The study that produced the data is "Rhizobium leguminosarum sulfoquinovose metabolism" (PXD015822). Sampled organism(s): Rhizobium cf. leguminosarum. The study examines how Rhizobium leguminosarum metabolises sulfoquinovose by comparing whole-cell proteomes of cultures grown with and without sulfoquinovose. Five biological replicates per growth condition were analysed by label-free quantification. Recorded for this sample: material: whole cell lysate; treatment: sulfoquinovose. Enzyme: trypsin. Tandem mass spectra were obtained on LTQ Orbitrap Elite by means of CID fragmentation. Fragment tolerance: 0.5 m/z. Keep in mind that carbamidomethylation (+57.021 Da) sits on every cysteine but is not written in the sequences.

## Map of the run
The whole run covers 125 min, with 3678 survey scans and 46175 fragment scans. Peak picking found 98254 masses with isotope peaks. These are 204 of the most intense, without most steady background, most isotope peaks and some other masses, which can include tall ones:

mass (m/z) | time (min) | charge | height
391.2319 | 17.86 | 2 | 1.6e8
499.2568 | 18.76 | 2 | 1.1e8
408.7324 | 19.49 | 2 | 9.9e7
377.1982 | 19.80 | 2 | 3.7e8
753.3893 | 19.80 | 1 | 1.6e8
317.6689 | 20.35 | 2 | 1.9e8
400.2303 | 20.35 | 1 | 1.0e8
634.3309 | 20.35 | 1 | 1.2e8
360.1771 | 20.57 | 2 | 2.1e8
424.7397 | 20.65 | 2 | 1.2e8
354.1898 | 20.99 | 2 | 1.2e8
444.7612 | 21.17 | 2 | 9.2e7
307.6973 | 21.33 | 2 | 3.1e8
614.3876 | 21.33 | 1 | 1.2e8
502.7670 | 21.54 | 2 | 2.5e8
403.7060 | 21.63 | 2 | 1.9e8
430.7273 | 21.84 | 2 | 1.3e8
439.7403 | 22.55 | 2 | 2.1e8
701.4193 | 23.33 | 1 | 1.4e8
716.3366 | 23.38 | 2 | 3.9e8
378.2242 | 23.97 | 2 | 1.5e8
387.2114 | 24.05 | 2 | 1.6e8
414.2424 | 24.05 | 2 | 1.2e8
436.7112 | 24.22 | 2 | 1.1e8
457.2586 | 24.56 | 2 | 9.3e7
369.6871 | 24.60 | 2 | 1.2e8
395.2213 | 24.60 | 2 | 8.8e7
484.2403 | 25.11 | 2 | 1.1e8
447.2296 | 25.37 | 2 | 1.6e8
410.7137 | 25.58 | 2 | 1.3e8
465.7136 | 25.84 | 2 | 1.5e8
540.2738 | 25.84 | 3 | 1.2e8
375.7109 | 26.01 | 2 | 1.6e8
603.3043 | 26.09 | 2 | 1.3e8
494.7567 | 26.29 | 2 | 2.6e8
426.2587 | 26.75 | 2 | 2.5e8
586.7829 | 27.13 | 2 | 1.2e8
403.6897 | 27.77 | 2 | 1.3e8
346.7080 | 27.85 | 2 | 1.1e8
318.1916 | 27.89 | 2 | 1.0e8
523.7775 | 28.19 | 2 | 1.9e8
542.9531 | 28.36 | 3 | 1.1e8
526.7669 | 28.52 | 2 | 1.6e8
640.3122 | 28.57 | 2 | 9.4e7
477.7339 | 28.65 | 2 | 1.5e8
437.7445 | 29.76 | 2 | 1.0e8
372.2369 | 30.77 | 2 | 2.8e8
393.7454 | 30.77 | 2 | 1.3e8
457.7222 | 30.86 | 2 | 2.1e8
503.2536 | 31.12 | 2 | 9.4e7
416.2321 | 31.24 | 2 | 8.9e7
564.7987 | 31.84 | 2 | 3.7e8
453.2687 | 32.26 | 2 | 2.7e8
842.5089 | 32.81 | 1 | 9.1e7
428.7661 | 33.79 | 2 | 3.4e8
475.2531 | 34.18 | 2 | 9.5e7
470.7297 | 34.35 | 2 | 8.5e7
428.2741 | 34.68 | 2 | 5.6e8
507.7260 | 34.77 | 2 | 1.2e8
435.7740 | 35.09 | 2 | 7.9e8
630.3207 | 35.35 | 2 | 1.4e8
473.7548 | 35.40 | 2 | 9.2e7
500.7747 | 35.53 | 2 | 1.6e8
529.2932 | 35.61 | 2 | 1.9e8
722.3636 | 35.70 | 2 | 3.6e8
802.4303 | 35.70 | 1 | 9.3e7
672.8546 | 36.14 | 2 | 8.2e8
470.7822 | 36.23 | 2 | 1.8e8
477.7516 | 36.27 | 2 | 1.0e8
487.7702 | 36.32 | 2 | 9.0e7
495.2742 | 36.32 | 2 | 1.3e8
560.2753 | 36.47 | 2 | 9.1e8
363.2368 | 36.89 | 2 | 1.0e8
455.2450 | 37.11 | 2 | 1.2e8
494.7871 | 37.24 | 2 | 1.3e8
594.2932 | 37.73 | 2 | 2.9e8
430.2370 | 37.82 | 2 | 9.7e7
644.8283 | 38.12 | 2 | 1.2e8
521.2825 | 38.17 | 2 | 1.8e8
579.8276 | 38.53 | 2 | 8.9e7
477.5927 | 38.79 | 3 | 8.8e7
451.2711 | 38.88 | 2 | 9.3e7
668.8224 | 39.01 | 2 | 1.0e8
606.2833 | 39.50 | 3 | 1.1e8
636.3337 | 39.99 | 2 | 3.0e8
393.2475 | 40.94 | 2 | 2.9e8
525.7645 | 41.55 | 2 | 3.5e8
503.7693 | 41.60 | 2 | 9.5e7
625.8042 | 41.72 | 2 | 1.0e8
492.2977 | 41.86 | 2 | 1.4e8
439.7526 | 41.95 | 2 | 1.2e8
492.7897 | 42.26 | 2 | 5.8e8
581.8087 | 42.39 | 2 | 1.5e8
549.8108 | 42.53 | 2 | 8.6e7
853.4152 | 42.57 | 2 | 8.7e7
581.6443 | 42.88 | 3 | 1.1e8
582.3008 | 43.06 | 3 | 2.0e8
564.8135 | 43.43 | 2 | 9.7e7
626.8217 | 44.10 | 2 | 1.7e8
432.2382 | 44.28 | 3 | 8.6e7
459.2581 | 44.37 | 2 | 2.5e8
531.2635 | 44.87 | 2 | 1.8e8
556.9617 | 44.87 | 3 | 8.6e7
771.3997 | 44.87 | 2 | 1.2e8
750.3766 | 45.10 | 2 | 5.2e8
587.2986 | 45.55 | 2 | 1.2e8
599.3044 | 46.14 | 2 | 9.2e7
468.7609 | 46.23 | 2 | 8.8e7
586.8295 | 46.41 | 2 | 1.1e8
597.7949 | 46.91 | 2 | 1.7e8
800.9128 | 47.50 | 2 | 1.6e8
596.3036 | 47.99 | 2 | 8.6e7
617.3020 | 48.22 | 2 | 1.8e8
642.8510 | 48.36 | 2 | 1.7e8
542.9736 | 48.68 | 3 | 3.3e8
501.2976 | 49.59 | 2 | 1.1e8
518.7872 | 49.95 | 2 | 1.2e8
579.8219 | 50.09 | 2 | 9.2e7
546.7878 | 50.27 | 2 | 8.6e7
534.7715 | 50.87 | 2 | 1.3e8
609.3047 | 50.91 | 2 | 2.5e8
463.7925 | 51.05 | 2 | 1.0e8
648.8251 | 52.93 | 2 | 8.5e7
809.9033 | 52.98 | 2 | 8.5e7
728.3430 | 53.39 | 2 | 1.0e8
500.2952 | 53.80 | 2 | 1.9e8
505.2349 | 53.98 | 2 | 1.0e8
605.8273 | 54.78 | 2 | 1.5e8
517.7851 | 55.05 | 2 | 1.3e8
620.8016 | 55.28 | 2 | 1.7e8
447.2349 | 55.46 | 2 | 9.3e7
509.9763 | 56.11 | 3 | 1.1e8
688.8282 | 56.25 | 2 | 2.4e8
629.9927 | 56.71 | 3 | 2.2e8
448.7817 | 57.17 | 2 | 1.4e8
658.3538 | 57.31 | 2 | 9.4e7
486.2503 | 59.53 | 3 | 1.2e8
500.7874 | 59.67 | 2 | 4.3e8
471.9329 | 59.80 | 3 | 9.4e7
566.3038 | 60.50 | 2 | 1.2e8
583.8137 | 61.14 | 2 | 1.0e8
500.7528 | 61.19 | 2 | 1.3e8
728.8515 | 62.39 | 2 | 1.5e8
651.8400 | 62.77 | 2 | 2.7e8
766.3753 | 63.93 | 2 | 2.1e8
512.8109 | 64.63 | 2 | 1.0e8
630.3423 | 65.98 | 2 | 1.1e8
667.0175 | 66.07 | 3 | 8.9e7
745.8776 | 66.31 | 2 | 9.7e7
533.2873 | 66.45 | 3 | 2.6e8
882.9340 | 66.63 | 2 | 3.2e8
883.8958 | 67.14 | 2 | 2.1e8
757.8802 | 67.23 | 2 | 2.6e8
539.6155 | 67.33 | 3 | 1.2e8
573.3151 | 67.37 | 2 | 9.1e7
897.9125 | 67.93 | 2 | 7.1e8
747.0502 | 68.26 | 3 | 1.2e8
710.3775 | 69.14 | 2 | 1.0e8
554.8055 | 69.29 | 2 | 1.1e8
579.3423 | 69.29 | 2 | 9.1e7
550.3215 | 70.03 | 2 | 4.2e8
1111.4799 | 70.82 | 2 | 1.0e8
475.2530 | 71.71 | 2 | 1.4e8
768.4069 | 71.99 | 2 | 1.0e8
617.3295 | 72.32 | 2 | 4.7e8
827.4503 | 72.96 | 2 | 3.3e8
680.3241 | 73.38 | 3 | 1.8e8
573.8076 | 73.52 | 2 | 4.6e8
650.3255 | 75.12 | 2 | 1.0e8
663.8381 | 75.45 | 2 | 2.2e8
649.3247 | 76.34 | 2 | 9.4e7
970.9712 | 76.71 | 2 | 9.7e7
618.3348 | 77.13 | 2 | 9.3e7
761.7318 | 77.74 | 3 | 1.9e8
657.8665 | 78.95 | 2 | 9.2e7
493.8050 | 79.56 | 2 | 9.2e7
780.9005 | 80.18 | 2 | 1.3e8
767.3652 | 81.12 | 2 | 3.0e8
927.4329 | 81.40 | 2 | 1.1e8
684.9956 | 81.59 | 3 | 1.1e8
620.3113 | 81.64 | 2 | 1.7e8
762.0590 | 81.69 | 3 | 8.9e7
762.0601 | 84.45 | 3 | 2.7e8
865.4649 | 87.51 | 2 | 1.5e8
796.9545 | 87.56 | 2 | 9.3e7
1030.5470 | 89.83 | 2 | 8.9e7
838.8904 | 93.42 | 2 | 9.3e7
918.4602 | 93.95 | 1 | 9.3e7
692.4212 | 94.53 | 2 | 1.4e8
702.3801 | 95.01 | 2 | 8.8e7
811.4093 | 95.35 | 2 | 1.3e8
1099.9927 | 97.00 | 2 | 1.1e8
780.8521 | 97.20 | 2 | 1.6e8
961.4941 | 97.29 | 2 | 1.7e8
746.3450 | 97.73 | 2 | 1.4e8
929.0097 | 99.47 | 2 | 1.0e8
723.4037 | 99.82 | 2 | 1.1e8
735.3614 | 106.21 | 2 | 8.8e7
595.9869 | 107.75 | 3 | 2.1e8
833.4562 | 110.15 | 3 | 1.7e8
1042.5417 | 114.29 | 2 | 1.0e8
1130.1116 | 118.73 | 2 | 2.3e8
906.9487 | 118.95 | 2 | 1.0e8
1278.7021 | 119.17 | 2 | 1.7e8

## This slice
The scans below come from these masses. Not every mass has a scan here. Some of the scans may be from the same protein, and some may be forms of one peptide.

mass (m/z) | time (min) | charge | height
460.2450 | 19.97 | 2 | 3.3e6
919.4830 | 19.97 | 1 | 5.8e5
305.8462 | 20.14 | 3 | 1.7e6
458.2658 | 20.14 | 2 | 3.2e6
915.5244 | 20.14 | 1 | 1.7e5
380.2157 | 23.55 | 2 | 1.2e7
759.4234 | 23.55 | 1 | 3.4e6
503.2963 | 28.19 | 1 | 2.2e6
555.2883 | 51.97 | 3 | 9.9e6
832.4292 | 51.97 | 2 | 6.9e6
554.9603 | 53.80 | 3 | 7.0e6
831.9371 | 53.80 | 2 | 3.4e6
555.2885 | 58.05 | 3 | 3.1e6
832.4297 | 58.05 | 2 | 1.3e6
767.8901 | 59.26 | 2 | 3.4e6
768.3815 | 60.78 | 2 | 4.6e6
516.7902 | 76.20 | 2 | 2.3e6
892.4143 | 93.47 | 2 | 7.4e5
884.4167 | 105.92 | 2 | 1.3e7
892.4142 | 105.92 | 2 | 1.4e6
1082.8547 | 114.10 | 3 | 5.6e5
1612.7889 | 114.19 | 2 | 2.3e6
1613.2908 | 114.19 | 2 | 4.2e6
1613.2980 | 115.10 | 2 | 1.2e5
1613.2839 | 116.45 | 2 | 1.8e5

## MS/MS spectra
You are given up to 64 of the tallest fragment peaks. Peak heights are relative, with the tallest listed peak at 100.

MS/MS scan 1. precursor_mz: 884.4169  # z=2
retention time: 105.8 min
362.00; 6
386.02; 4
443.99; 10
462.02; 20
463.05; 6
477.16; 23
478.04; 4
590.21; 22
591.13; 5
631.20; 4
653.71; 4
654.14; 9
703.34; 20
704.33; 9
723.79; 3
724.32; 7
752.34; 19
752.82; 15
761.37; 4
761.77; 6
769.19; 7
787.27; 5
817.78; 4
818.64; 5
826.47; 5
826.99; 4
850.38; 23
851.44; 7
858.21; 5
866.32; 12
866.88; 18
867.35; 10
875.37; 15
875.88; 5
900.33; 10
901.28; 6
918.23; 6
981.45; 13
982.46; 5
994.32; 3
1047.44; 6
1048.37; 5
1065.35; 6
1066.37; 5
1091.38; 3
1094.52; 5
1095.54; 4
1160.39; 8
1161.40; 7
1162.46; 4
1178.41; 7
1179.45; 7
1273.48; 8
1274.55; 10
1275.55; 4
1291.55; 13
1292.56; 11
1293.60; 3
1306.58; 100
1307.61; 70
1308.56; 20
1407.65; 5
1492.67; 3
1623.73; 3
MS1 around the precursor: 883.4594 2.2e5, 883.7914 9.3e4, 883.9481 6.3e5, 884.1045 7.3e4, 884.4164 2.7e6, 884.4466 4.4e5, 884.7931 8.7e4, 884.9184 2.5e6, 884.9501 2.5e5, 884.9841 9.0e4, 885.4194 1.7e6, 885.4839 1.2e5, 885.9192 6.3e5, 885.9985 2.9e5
Fragment ions:
ion	m/z
y_3	362.00
b_5-H2O	443.99
b_5	462.02
b_5 13C	463.05
y_4	477.16
y_4 13C	478.04
y_5	590.21
y_5 13C	591.13
y_11++	654.14
y_6	703.34
y_14-H2O++	752.34
y_14++	761.37
b_8-H2O	769.19
b_8	787.27
y_15++	826.99
y_7	850.38
y_7 13C	851.44
precursor-H2O++	875.37
b_9-H2O	900.33
b_9	918.23
y_8	981.45
y_8 13C	982.46
b_10-H2O	1047.44
b_10	1065.35
y_9	1094.52
y_9 13C	1095.54
b_11-H2O	1160.39
b_11-H2O 13C	1161.40
b_11	1178.41
b_12-H2O	1273.48
b_12-NH3	1274.55
b_12-NH3 13C	1275.55
b_12	1291.55
b_12 13C	1292.56
y_11	1306.58
y_11 13C	1307.61
y_12	1407.65
Likeliest peptide: DMGGTPDLMFIIDTNK, near certain, 99%

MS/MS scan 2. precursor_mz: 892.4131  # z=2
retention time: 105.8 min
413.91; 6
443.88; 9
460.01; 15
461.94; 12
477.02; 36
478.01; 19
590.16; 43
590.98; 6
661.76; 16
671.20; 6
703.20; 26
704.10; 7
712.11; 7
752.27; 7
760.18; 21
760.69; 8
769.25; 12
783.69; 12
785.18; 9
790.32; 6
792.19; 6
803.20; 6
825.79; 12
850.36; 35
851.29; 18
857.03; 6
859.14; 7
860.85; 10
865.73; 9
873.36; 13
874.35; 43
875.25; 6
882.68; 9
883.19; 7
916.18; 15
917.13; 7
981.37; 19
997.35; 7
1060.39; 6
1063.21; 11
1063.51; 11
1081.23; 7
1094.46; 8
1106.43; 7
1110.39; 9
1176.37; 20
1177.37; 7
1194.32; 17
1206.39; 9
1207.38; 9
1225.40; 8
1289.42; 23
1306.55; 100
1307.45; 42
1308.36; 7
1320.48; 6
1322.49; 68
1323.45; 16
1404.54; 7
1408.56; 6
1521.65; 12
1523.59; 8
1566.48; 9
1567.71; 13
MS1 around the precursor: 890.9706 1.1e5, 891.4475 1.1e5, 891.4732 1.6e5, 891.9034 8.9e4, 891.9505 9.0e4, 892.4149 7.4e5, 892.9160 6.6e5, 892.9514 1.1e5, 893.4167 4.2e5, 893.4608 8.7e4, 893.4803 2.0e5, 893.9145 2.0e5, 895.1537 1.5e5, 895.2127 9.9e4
Relative to scan 1, this peptide measures about 15.99 Da heavier. Shared peaks include scan 1's y_4, y_5, y_6, y_7, y_8, y_9 and y_11. Shifted by that mass: scan 1's b_5 to 478.01, b_8 to 803.20, b_10 to 1081.23, b_11 to 1194.32.
Fragment ions:
ion	m/z
b_5-H2O	460.01
y_4	477.02
b_5	478.01
y_5	590.16
y_5 13C	590.98
y_6	703.20
y_6 13C	704.10
y_14-H2O++	752.27
b_8-H2O	785.18
b_8	803.20
y_15-H2O++	825.79
y_7	850.36
y_7 13C	851.29
precursor-H2O++	883.19
b_9-H2O	916.18
b_9-H2O 13C	917.13
y_8	981.37
b_10-H2O	1063.21
b_10	1081.23
y_9	1094.46
b_11-H2O	1176.37
b_11	1194.32
b_12-H2O	1289.42
y_11	1306.55
b_13-H2O	1404.54
y_14	1521.65
b_14	1523.59
Likeliest peptide: DM(+15.99)GGTPDLMFIIDTNK, very likely, 95%; DMGGTPDLM(+15.99)FIIDTNK, long shot, 5%
Too few site-determining ions to place the modification firmly.

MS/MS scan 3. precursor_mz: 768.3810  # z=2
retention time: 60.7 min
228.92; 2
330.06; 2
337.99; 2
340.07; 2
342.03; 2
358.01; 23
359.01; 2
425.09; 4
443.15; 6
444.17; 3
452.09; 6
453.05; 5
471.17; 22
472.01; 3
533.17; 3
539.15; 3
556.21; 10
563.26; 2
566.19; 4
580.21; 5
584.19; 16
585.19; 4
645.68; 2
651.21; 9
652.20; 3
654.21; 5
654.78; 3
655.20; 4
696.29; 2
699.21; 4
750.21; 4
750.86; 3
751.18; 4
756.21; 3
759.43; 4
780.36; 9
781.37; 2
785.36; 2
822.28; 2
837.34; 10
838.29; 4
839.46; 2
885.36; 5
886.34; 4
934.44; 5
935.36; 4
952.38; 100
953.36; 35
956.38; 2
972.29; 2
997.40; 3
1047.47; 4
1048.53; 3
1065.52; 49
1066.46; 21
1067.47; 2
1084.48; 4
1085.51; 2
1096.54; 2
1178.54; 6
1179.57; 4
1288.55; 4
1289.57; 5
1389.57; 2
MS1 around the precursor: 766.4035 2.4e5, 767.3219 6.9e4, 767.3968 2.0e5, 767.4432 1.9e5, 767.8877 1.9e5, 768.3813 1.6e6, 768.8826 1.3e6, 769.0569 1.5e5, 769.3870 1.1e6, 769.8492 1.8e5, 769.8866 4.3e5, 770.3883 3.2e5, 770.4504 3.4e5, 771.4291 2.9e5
Fragment ions:
ion	m/z
b_2	228.92
a_3	330.06
b_3-H2O	340.07
b_3	358.01
b_3 13C	359.01
a_4	443.15
y_4	452.09
b_4	471.17
b_4 13C	472.01
y_10++	533.17
a_5	556.21
y_5-NH3	563.26
b_5-H2O	566.19
y_5	580.21
b_5	584.19
b_5 13C	585.19
y_6	651.21
y_6 13C	652.20
b_6	699.21
b_7	756.21
precursor-H2O++	759.43
y_7	780.36
y_7 13C	781.37
y_8	837.34
y_8 13C	838.29
b_8	885.36
y_9-H2O	934.44
y_9	952.38
y_9 13C	953.36
b_9	956.38
y_10-H2O	1047.47
y_10	1065.52
b_10	1084.48
b_10 13C	1085.51
y_11	1178.54
y_11 13C	1179.57
b_12	1288.55
y_12-H2O	1289.57
b_13	1389.57
Likeliest peptide: LDEILN(+0.98)GEAQGFTK, near certain, 99%

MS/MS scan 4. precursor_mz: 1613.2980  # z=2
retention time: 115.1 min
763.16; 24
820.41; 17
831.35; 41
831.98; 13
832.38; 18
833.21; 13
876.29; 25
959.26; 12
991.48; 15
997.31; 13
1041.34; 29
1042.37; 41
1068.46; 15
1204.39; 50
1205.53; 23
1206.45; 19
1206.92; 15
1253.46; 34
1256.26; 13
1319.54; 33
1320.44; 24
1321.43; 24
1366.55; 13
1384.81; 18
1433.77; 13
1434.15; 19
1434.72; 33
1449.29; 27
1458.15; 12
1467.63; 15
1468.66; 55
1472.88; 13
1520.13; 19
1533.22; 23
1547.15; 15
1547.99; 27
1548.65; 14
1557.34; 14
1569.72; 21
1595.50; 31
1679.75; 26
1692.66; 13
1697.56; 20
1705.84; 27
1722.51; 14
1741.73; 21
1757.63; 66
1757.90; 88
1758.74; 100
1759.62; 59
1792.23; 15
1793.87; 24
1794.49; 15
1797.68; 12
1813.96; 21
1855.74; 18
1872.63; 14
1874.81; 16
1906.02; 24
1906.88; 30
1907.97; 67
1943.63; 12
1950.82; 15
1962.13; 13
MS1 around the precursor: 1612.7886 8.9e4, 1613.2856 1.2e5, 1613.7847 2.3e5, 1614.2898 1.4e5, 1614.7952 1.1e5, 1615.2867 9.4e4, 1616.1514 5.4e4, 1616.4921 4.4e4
Fragment ions:
ion	m/z
b_8	763.16
y_8	831.35
b_9	876.29
b_10	991.48
y_10	1041.34
y_11	1204.39
y_11 13C	1205.53
y_12	1319.54
y_12 13C	1320.44
b_14	1467.63
b_16	1679.75
y_16	1757.90
y_16 13C	1758.74
y_17-NH3	1855.74
y_17	1872.63
b_18	1906.02
b_18 13C	1906.88
Likeliest peptide: LGIPVVAIIDSNCDPDLIDYPIPGNDDASR picked at isotope +1, likely, 65%; LGIPVVAIIDSNCDPDLIDYPIPGN(+0.98)DDASR, long shot, 10%; something else, long shot, 25%
Either deamidation, or the instrument picked a heavier isotope.

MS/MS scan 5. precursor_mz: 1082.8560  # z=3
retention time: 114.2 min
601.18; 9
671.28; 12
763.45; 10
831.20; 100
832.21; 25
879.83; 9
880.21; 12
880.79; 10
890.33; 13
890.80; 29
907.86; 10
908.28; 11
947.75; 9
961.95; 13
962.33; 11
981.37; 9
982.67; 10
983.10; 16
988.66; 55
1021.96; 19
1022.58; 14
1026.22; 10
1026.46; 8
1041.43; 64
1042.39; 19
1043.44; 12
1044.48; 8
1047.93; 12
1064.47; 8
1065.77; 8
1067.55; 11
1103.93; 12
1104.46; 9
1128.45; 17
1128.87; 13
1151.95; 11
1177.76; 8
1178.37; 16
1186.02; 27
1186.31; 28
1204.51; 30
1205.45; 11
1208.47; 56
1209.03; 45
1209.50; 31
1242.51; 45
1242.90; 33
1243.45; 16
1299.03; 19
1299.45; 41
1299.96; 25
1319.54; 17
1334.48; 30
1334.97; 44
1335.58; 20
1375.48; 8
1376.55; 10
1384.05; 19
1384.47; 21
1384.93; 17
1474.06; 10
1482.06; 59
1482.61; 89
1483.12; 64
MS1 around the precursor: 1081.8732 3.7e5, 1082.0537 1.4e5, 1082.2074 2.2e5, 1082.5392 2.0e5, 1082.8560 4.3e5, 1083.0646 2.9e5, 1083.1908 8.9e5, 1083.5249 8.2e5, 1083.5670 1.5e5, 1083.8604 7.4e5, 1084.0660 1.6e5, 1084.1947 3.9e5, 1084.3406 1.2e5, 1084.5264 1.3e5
Fragment ions:
ion	m/z
b_8	763.45
y_8 or y_15++	831.20
y_16++	879.83
b_17++	908.28
y_17++	947.75
b_19++	1021.96
y_10	1041.43
y_10 13C	1042.39
y_20++	1128.45
b_21++	1151.95
y_21++	1186.02
y_11	1204.51
y_11 13C	1205.45
b_22++	1208.47
y_22++	1242.51
y_23++	1299.45
y_12	1319.54
y_24++	1334.97
y_25++	1384.47
y_27++	1482.61
Likeliest peptide: LGIPVVAIIDSNCDPDLIDYPIPGNDDASR and a sodium ion in place of a proton (+21.982 Da), position not fixed by the fragments, toss-up, 40%; something else, toss-up, 60%

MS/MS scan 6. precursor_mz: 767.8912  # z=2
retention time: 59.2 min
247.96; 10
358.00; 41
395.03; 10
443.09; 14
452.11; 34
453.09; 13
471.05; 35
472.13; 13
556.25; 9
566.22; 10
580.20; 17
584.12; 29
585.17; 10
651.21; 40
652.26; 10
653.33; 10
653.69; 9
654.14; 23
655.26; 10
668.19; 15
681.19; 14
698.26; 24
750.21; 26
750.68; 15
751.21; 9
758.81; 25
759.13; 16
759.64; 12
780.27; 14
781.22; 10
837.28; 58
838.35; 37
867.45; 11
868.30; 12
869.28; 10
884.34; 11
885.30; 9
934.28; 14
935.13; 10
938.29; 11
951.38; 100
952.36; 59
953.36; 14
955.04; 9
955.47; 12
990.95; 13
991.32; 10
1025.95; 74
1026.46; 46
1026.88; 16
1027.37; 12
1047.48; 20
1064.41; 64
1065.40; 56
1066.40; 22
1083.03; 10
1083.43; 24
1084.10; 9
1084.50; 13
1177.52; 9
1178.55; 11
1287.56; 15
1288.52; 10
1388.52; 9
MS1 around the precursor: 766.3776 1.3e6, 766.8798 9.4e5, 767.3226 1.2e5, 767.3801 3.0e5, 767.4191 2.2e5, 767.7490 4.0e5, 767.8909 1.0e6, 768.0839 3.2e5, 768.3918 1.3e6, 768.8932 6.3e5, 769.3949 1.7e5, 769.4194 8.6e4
Compared with scan 3, the neutral mass is about 0.98 Da lighter. Shared peaks include scan 3's b_3, b_4, b_5, y_4, y_5, y_6, y_7 and y_8.
Fragment ions:
ion	m/z
y_2	247.96
b_3	358.00
y_3	395.03
a_4	443.09
y_4	452.11
b_4	471.05
b_4 13C	472.13
a_5	556.25
b_5-H2O	566.22
y_5	580.20
b_5	584.12
b_5 13C	585.17
y_6	651.21
y_6 13C	652.26
y_12++	653.69
b_6-NH3	681.19
b_6	698.26
precursor-H2O++	758.81
y_7	780.27
y_8	837.28
y_8 13C	838.35
b_8	884.34
y_9-NH3	934.28
y_9-NH3 13C	935.13
b_9-NH3	938.29
y_9	951.38
y_9 13C	952.36
b_9	955.47
y_10	1064.41
b_10	1083.43
y_11	1177.52
b_12	1287.56
b_13	1388.52
Likeliest peptide: LDEILNGEAQGFTK, near certain, 99%

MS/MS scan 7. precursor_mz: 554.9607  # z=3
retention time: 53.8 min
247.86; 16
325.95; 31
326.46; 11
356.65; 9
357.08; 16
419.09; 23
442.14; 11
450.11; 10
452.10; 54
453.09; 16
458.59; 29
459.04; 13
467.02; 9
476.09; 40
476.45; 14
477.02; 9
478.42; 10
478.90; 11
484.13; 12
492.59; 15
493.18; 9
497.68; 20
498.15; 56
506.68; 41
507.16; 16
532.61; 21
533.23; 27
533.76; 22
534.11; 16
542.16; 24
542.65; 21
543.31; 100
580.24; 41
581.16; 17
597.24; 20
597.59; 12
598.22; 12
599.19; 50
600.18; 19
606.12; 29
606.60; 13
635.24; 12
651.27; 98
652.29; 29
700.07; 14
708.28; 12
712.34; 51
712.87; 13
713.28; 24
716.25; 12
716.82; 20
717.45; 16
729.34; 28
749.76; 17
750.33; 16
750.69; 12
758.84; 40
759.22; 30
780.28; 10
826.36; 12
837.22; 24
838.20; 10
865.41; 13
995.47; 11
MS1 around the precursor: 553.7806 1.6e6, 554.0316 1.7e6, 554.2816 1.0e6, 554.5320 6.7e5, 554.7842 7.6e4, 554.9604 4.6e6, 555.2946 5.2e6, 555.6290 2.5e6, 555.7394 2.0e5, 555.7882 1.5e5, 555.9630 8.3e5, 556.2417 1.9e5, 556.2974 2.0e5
Compared with scan 6, this peptide measures about 128.09 Da heavier. Shared peaks include scan 6's y_4, y_5, y_6, y_7 and y_8. Moved by the same mass: scan 6's b_4 to 599.19 (b_5 here), b_5 to 712.34 (b_6 here), b_6 to 826.36 (b_7 here).
Fragment ions:
ion	m/z
b_6++	356.65
b_3	357.08
y_8++	419.09
b_8++	442.14
y_4	452.10
y_4 13C	453.09
y_9++	476.09
b_9++	506.68
y_10++	532.61
b_10++	542.16
y_5	580.24
y_5 13C	581.16
b_5	599.19
b_5 13C	600.18
b_11++	606.12
b_12++	635.24
y_6	651.27
y_6 13C	652.29
b_13++	708.28
b_6	712.34
b_14++	758.84
y_7	780.28
b_7	826.36
y_8	837.22
y_8 13C	838.20
b_8-H2O	865.41
Likeliest peptide: KLDEILNGEAQGFTK, near certain, 99%

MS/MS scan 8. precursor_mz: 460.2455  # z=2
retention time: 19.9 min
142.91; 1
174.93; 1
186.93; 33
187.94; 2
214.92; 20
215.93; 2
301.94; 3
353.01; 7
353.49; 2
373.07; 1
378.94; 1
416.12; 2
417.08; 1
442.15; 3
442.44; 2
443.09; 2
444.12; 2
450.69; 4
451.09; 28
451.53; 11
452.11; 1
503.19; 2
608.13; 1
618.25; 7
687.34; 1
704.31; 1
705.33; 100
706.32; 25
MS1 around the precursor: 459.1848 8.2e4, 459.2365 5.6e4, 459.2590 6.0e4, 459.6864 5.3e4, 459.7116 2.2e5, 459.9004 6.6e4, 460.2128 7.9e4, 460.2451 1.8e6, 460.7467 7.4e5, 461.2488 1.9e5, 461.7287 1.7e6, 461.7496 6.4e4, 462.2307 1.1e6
Fragment ions:
ion	m/z
a_2	186.93
b_2	214.92
b_3	301.94
y_6++	353.01
precursor-H2O++	451.09
y_4	503.19
y_5	618.25
y_6	705.33
y_6 13C	706.32
Likeliest peptide: TISN(+0.98)SIQR, very likely, 85%; TISNSIQ(+0.98)R, long shot, 10%
Too few site-determining ions to place the modification firmly.

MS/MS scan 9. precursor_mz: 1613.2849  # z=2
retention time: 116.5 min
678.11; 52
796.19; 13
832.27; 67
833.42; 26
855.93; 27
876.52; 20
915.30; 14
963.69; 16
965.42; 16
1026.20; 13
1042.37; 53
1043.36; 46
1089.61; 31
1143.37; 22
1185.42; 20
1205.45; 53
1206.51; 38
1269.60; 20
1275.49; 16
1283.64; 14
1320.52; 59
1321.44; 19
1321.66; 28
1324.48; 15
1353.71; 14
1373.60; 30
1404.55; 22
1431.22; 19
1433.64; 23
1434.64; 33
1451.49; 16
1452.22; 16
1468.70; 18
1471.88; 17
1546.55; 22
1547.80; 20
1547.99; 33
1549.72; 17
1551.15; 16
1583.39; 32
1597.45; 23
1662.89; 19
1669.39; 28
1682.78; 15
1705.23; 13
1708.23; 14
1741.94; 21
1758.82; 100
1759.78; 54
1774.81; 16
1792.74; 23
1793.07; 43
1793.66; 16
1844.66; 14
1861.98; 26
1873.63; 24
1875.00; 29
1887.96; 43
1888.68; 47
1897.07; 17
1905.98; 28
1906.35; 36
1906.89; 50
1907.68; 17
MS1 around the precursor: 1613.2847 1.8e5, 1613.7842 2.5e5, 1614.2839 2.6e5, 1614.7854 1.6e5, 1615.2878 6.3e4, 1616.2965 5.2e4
Fragment ions:
ion	m/z
y_6	678.11
y_8	832.27
y_8 13C	833.42
b_9	876.52
y_10	1042.37
y_11	1205.45
y_11 13C	1206.51
y_12	1320.52
y_12 13C	1321.44
y_25++	1373.60
y_13	1433.64
y_27++	1471.88
y_14	1546.55
y_16	1758.82
y_16 13C	1759.78
b_17-H2O	1774.81
b_17	1792.74
b_18-H2O	1887.96
b_18	1905.98
Likeliest peptide: LGIPVVAIIDSNCDPDLIDYPIPGN(+0.98)DDASR, likely, 80%; something else, long shot, 20%

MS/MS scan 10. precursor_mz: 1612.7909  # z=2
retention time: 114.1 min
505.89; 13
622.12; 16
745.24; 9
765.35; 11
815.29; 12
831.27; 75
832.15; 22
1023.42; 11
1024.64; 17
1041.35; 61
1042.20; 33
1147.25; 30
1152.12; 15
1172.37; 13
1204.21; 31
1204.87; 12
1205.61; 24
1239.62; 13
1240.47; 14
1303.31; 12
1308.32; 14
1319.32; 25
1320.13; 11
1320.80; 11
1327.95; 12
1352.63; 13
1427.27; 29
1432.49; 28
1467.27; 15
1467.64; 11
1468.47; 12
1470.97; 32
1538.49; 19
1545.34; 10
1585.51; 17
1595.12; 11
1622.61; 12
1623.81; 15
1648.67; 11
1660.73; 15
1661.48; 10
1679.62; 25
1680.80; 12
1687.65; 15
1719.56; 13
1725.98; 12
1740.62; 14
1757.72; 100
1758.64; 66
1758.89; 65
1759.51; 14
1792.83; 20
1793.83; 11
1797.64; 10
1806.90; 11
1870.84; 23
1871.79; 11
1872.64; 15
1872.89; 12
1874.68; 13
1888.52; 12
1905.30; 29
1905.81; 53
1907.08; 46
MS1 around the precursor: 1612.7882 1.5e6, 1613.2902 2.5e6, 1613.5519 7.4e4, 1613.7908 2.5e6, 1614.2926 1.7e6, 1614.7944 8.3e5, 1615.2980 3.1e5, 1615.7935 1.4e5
Fragment ions:
ion	m/z
b_8-H2O	745.24
y_8	831.27
y_8 13C	832.15
y_10-H2O	1023.42
y_10	1041.35
y_10 13C	1042.20
y_11	1204.21
y_12	1319.32
y_12 13C	1320.13
b_13	1352.63
y_13	1432.49
b_14	1467.64
b_14 13C	1468.47
y_27++	1470.97
y_15	1660.73
b_16	1679.62
b_16 13C	1680.80
y_16-NH3	1740.62
y_16	1757.72
y_16 13C	1758.64
b_17	1792.83
b_17 13C	1793.83
y_17	1872.64
b_18	1905.81
Likeliest peptide: LGIPVVAIIDSNCDPDLIDYPIPGNDDASR, very likely, 90%

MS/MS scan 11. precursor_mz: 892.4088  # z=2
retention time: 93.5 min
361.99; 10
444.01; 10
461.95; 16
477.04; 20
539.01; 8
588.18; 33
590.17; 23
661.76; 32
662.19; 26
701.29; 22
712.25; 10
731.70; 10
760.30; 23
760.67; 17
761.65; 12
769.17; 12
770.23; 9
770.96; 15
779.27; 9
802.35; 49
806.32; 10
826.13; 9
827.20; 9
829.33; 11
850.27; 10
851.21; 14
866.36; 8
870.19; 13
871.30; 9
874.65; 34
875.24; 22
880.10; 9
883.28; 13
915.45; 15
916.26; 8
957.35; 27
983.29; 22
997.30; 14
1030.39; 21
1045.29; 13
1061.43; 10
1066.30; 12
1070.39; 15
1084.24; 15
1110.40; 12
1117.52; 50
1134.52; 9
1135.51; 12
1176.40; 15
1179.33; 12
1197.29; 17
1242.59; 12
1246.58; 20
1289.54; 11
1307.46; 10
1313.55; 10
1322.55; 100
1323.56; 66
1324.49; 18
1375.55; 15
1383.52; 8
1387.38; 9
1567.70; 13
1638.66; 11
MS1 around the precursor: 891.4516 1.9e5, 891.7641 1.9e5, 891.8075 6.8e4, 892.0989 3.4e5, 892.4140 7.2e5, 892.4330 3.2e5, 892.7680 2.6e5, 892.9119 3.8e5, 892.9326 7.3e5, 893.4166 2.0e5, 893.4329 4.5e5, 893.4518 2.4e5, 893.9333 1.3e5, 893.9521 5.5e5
Same precursor as scan 2, but 12 min earlier. A modification may sit on another residue here, which would move the fragments between the two sites. The peaks in common include scan 2's y_4, y_5 and y_7.
Fragment ions:
ion	m/z
y_3	361.99
b_5-H2O	444.01
b_5	461.95
y_4	477.04
y_5	590.17
y_11++	661.76
y_12++	712.25
b_8-H2O or y_14++	769.17
y_7	850.27
precursor-H2O++	883.28
y_8	997.30
y_9	1110.40
b_11-H2O	1176.40
b_12-H2O	1289.54
b_12	1307.46
y_11	1322.55
y_11 13C	1323.56
Likeliest peptide: DMGGTPDLM(+15.99)FIIDTNK, very likely, 90%

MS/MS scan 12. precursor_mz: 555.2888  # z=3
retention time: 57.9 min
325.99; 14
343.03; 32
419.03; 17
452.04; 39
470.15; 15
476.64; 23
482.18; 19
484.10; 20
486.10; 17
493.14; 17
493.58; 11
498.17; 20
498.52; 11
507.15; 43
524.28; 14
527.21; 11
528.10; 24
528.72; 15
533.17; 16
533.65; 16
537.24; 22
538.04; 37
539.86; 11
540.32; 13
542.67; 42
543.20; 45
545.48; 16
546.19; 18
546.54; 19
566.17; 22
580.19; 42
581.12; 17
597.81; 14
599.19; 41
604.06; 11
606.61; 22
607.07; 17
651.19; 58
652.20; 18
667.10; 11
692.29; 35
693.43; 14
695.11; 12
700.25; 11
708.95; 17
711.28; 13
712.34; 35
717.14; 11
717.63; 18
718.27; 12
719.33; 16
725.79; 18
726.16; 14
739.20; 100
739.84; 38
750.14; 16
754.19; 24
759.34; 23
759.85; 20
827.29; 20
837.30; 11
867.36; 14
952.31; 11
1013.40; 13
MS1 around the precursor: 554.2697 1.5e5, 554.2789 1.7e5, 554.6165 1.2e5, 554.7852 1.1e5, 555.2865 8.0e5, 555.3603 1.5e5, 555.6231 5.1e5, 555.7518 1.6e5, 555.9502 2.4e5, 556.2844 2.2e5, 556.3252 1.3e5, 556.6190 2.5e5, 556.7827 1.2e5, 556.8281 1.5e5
Against scan 7, the neutral mass is about 0.98 Da heavier. The peaks in common include that scan's b_6, b_9++, b_11++, y_4, y_5, y_6, y_8 and y_8++.
Fragment ions:
ion	m/z
y_8++	419.03
y_4	452.04
y_9++	476.64
b_4	486.10
b_9++	507.15
y_10++	533.17
b_10++	543.20
y_5	580.19
y_5 13C	581.12
b_5	599.19
b_11++	606.61
y_6	651.19
y_6 13C	652.20
b_13++	708.95
b_6	712.34
b_14++ or y_14-H2O++	759.34
b_7	827.29
y_8	837.30
y_9	952.31
b_9	1013.40
Likeliest peptide: KLDEILN(+0.98)GEAQGFTK, near certain, 99%

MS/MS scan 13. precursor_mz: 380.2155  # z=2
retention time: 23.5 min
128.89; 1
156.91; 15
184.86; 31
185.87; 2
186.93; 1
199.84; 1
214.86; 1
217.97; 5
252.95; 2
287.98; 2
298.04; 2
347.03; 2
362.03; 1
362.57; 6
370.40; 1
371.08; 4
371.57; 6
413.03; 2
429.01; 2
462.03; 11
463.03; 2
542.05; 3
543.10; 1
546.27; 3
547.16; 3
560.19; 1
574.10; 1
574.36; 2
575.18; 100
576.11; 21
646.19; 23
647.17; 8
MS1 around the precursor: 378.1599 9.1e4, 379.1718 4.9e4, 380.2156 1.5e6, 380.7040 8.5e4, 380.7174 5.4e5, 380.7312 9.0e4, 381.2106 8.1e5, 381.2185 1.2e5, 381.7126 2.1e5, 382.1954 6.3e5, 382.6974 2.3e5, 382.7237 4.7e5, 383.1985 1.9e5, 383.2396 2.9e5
Fragment ions:
ion	m/z
a_2	156.91
b_2	184.86
y_2	217.97
precursor-H2O++	371.08
y_4	462.03
y_4 13C	463.03
b_5	542.05
b_5 13C	543.10
y_5	575.18
y_5 13C	576.11
y_6	646.19
y_6 13C	647.17
Likeliest peptide: IAIDEAK, near certain, 99%

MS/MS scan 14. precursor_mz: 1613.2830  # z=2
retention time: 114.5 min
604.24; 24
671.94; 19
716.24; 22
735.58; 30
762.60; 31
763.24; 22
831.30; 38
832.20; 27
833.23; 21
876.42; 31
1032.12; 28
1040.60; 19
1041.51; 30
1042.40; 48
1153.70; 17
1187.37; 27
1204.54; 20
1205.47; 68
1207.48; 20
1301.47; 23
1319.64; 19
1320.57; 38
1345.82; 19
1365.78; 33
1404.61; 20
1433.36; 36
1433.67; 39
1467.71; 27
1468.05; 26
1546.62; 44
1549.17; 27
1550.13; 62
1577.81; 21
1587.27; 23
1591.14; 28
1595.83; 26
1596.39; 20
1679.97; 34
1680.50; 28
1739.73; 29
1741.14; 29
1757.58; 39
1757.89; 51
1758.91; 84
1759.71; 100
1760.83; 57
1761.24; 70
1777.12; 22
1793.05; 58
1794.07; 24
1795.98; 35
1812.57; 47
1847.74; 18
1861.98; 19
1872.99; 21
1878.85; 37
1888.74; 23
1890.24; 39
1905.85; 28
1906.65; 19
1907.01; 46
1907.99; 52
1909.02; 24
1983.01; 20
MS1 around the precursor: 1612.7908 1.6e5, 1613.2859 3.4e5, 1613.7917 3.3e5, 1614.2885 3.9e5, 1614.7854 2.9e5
Compared with scan 10, this peptide measures about 0.98 Da heavier. Recurring here: scan 10's b_14, b_16, b_17 and b_18.
Fragment ions:
ion	m/z
a_8 or y_7	735.58
b_8	763.24
y_15++	831.30
b_9	876.42
y_10	1042.40
y_11-H2O	1187.37
y_11	1205.47
y_12	1320.57
y_13	1433.67
b_14	1467.71
y_14	1546.62
b_16	1679.97
y_16	1758.91
b_17	1793.05
b_17 13C	1794.07
b_18	1905.85
Likeliest peptide: LGIPVVAIIDSNCDPDLIDYPIPGN(+0.98)DDASR, toss-up, 60%; something else, toss-up, 40%

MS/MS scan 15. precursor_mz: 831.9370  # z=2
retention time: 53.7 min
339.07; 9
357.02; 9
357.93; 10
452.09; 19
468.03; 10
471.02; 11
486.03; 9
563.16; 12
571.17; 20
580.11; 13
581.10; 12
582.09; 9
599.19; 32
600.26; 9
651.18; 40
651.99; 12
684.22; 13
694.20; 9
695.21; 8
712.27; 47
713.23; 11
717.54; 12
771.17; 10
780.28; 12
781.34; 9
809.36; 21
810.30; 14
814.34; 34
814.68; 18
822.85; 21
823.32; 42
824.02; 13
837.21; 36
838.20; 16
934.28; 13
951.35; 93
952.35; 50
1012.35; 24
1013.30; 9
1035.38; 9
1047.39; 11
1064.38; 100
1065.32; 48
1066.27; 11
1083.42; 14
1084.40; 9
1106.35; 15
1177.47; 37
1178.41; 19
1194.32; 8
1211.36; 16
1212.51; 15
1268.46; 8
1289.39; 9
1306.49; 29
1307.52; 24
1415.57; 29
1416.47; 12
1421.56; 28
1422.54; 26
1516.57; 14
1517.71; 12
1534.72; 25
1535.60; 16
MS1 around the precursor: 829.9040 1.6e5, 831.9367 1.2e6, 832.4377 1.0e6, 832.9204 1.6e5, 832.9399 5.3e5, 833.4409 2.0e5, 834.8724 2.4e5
The same neutral mass as scan 7, at another charge and at about the same time. Shared peaks include that scan's b_3, b_5, b_6, y_4, y_5, y_6, y_7 and y_8.
Fragment ions:
ion	m/z
b_3-H2O	339.07
b_3	357.02
y_4	452.09
b_4-H2O	468.03
b_4	486.03
y_5-NH3	563.16
a_5	571.17
y_5	580.11
b_5	599.19
b_5 13C	600.26
y_6	651.18
y_6 13C	651.99
a_6	684.22
b_6-H2O	694.20
b_6	712.27
b_6 13C	713.23
y_7	780.28
b_7-NH3	809.36
b_7-NH3 13C	810.30
precursor-H2O++	822.85
y_8	837.21
y_8 13C	838.20
y_9-NH3	934.28
y_9	951.35
y_9 13C	952.35
b_9	1012.35
b_9 13C	1013.30
y_10-NH3	1047.39
y_10	1064.38
y_10 13C	1065.32
b_10	1083.42
b_10 13C	1084.40
y_11	1177.47
y_11 13C	1178.41
b_11	1211.36
b_11 13C	1212.51
b_12	1268.46
y_12	1306.49
y_12 13C	1307.52
b_13	1415.57
b_13 13C	1416.47
y_13	1421.56
y_13 13C	1422.54
b_14	1516.57
b_14 13C	1517.71
y_14	1534.72
y_14 13C	1535.60
Likeliest peptide: KLDEILNGEAQGFTK, near certain, 99%

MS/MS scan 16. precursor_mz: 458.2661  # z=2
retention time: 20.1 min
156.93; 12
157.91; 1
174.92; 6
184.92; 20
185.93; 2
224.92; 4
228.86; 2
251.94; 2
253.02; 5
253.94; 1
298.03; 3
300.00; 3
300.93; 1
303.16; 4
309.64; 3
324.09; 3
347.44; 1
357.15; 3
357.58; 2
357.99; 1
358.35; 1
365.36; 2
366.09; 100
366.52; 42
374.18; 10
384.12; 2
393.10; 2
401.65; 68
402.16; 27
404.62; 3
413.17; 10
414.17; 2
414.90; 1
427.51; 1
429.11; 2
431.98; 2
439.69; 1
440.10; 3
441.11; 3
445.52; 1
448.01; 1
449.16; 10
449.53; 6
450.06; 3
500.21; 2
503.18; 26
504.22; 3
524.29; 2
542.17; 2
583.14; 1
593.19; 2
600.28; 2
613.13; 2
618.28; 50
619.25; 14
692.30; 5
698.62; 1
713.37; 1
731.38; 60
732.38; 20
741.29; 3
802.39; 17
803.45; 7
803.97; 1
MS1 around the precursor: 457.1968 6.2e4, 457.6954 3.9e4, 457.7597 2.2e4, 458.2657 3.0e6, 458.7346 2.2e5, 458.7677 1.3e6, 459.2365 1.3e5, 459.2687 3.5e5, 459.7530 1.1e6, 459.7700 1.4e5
Against scan 13, the neutral mass is about 156.10 Da heavier. Recurring here: that scan's b_2. Moved by the same mass: that scan's y_2 to 374.18 (y_3 here), y_4 to 618.28 (y_5 here), y_5 to 731.38 (y_6 here), y_6 to 802.39 (y_7 here).
Fragment ions:
ion	m/z
a_2 or y_1-H2O	156.93
y_1	174.92
b_2	184.92
b_3	298.03
y_2	303.16
y_5++	309.64
y_6++	366.09
y_3	374.18
y_7++	401.65
b_4	413.17
b_4 13C	414.17
precursor-H2O++	449.16
y_4	503.18
y_4 13C	504.22
y_5-H2O	600.28
y_5	618.28
y_5 13C	619.25
y_6	731.38
y_6 13C	732.38
b_7	741.29
y_7	802.39
y_7 13C	803.45
Likeliest peptide: IAIDEAKR, near certain, 99%

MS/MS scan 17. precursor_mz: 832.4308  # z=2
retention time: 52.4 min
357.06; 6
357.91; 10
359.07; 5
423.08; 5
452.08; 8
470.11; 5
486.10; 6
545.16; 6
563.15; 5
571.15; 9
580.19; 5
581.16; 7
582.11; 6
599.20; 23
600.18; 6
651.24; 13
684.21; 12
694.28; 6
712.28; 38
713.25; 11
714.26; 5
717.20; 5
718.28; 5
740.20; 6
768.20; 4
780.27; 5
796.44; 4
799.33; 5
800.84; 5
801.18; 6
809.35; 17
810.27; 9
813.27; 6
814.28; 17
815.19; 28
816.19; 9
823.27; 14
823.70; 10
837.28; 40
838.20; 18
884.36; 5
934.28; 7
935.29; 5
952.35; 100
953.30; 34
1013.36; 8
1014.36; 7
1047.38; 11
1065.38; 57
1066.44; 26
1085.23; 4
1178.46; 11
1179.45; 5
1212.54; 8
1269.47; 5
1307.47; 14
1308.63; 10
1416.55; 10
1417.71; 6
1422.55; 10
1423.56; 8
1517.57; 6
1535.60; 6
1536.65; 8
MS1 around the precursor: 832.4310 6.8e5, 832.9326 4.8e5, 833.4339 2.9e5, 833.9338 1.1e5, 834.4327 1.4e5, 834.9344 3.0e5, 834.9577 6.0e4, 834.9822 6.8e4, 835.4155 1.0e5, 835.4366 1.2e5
Same neutral mass as scan 12, in a different charge state, but 6 min earlier. The peaks in common include scan 12's b_5, b_6, b_9, y_4, y_5, y_6, y_8 and y_9.
Fragment ions:
ion	m/z
b_3	357.06
y_4	452.08
b_4	486.10
y_5-NH3	563.15
a_5	571.15
y_5	580.19
b_5-H2O	581.16
b_5	599.20
b_5 13C	600.18
y_6	651.24
a_6	684.21
b_6-H2O	694.28
b_6	712.28
b_6 13C	713.25
y_14++	768.20
y_7	780.27
a_7	799.33
b_7-H2O	809.35
precursor-H2O++	823.27
y_8	837.28
y_8 13C	838.20
b_8	884.36
y_9-H2O	934.28
y_9	952.35
y_9 13C	953.30
b_9	1013.36
y_10-H2O	1047.38
y_10	1065.38
y_11	1178.46
y_11 13C	1179.45
b_11	1212.54
b_12	1269.47
y_12	1307.47
y_12 13C	1308.63
b_13	1416.55
b_13 13C	1417.71
y_13	1422.55
y_13 13C	1423.56
y_14	1535.60
Likeliest peptide: KLDEILN(+0.98)GEAQGFTK, near certain, 98%

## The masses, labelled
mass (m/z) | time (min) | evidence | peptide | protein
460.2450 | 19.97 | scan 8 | TISN(+0.98)SIQR (site uncertain) | rpsB
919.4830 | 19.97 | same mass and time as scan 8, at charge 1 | TISN(+0.98)SIQR (site uncertain) | rpsB
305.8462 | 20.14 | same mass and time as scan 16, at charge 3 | IAIDEAKR | rpsB
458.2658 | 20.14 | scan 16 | IAIDEAKR | rpsB
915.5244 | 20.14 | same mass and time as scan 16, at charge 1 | IAIDEAKR | rpsB
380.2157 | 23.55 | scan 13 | IAIDEAK | rpsB
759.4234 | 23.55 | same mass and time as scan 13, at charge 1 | IAIDEAK | rpsB
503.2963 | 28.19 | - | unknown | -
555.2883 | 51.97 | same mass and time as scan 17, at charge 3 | KLDEILN(+0.98)GEAQGFTK | rpsB
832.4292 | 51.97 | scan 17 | KLDEILN(+0.98)GEAQGFTK | rpsB
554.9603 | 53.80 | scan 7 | KLDEILNGEAQGFTK | rpsB
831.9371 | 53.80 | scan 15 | KLDEILNGEAQGFTK | rpsB
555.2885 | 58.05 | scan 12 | KLDEILN(+0.98)GEAQGFTK | rpsB
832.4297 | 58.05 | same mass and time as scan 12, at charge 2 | KLDEILN(+0.98)GEAQGFTK | rpsB
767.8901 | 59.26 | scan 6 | LDEILNGEAQGFTK | rpsB
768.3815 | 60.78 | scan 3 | LDEILN(+0.98)GEAQGFTK | rpsB
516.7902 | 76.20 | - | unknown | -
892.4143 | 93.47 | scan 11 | DMGGTPDLM(+15.99)FIIDTNK | rpsB
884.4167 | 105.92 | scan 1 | DMGGTPDLMFIIDTNK | rpsB
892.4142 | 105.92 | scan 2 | DM(+15.99)GGTPDLMFIIDTNK (site uncertain) | rpsB
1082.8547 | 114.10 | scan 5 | LGIPVVAIIDSNCDPDLIDYPIPGNDDASR and a sodium ion in place of a proton (+21.982 Da), position not fixed by the fragments (only a guess) | rpsB, if the peptide is right
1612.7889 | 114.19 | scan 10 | LGIPVVAIIDSNCDPDLIDYPIPGNDDASR | rpsB
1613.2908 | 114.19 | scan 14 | LGIPVVAIIDSNCDPDLIDYPIPGN(+0.98)DDASR (uncertain) | rpsB, if the peptide is right
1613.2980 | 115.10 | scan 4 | LGIPVVAIIDSNCDPDLIDYPIPGNDDASR picked at isotope +1 (uncertain) | rpsB, if the peptide is right
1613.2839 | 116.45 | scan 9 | LGIPVVAIIDSNCDPDLIDYPIPGN(+0.98)DDASR (uncertain) | rpsB, if the peptide is right

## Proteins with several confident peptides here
- Scans 1, 2, 3, 6, 7, 8, 10, 11, 12, 13, 15, 16 and 17: 7 peptides of Small ribosomal subunit protein uS2 (rpsB, B5ZN83, Rhizobium leguminosarum). These scans cover residues 108-115, 118-132, 154-169 and 172-209 of its 255 residues. Scans 4, 5, 9 and 14 may belong here too.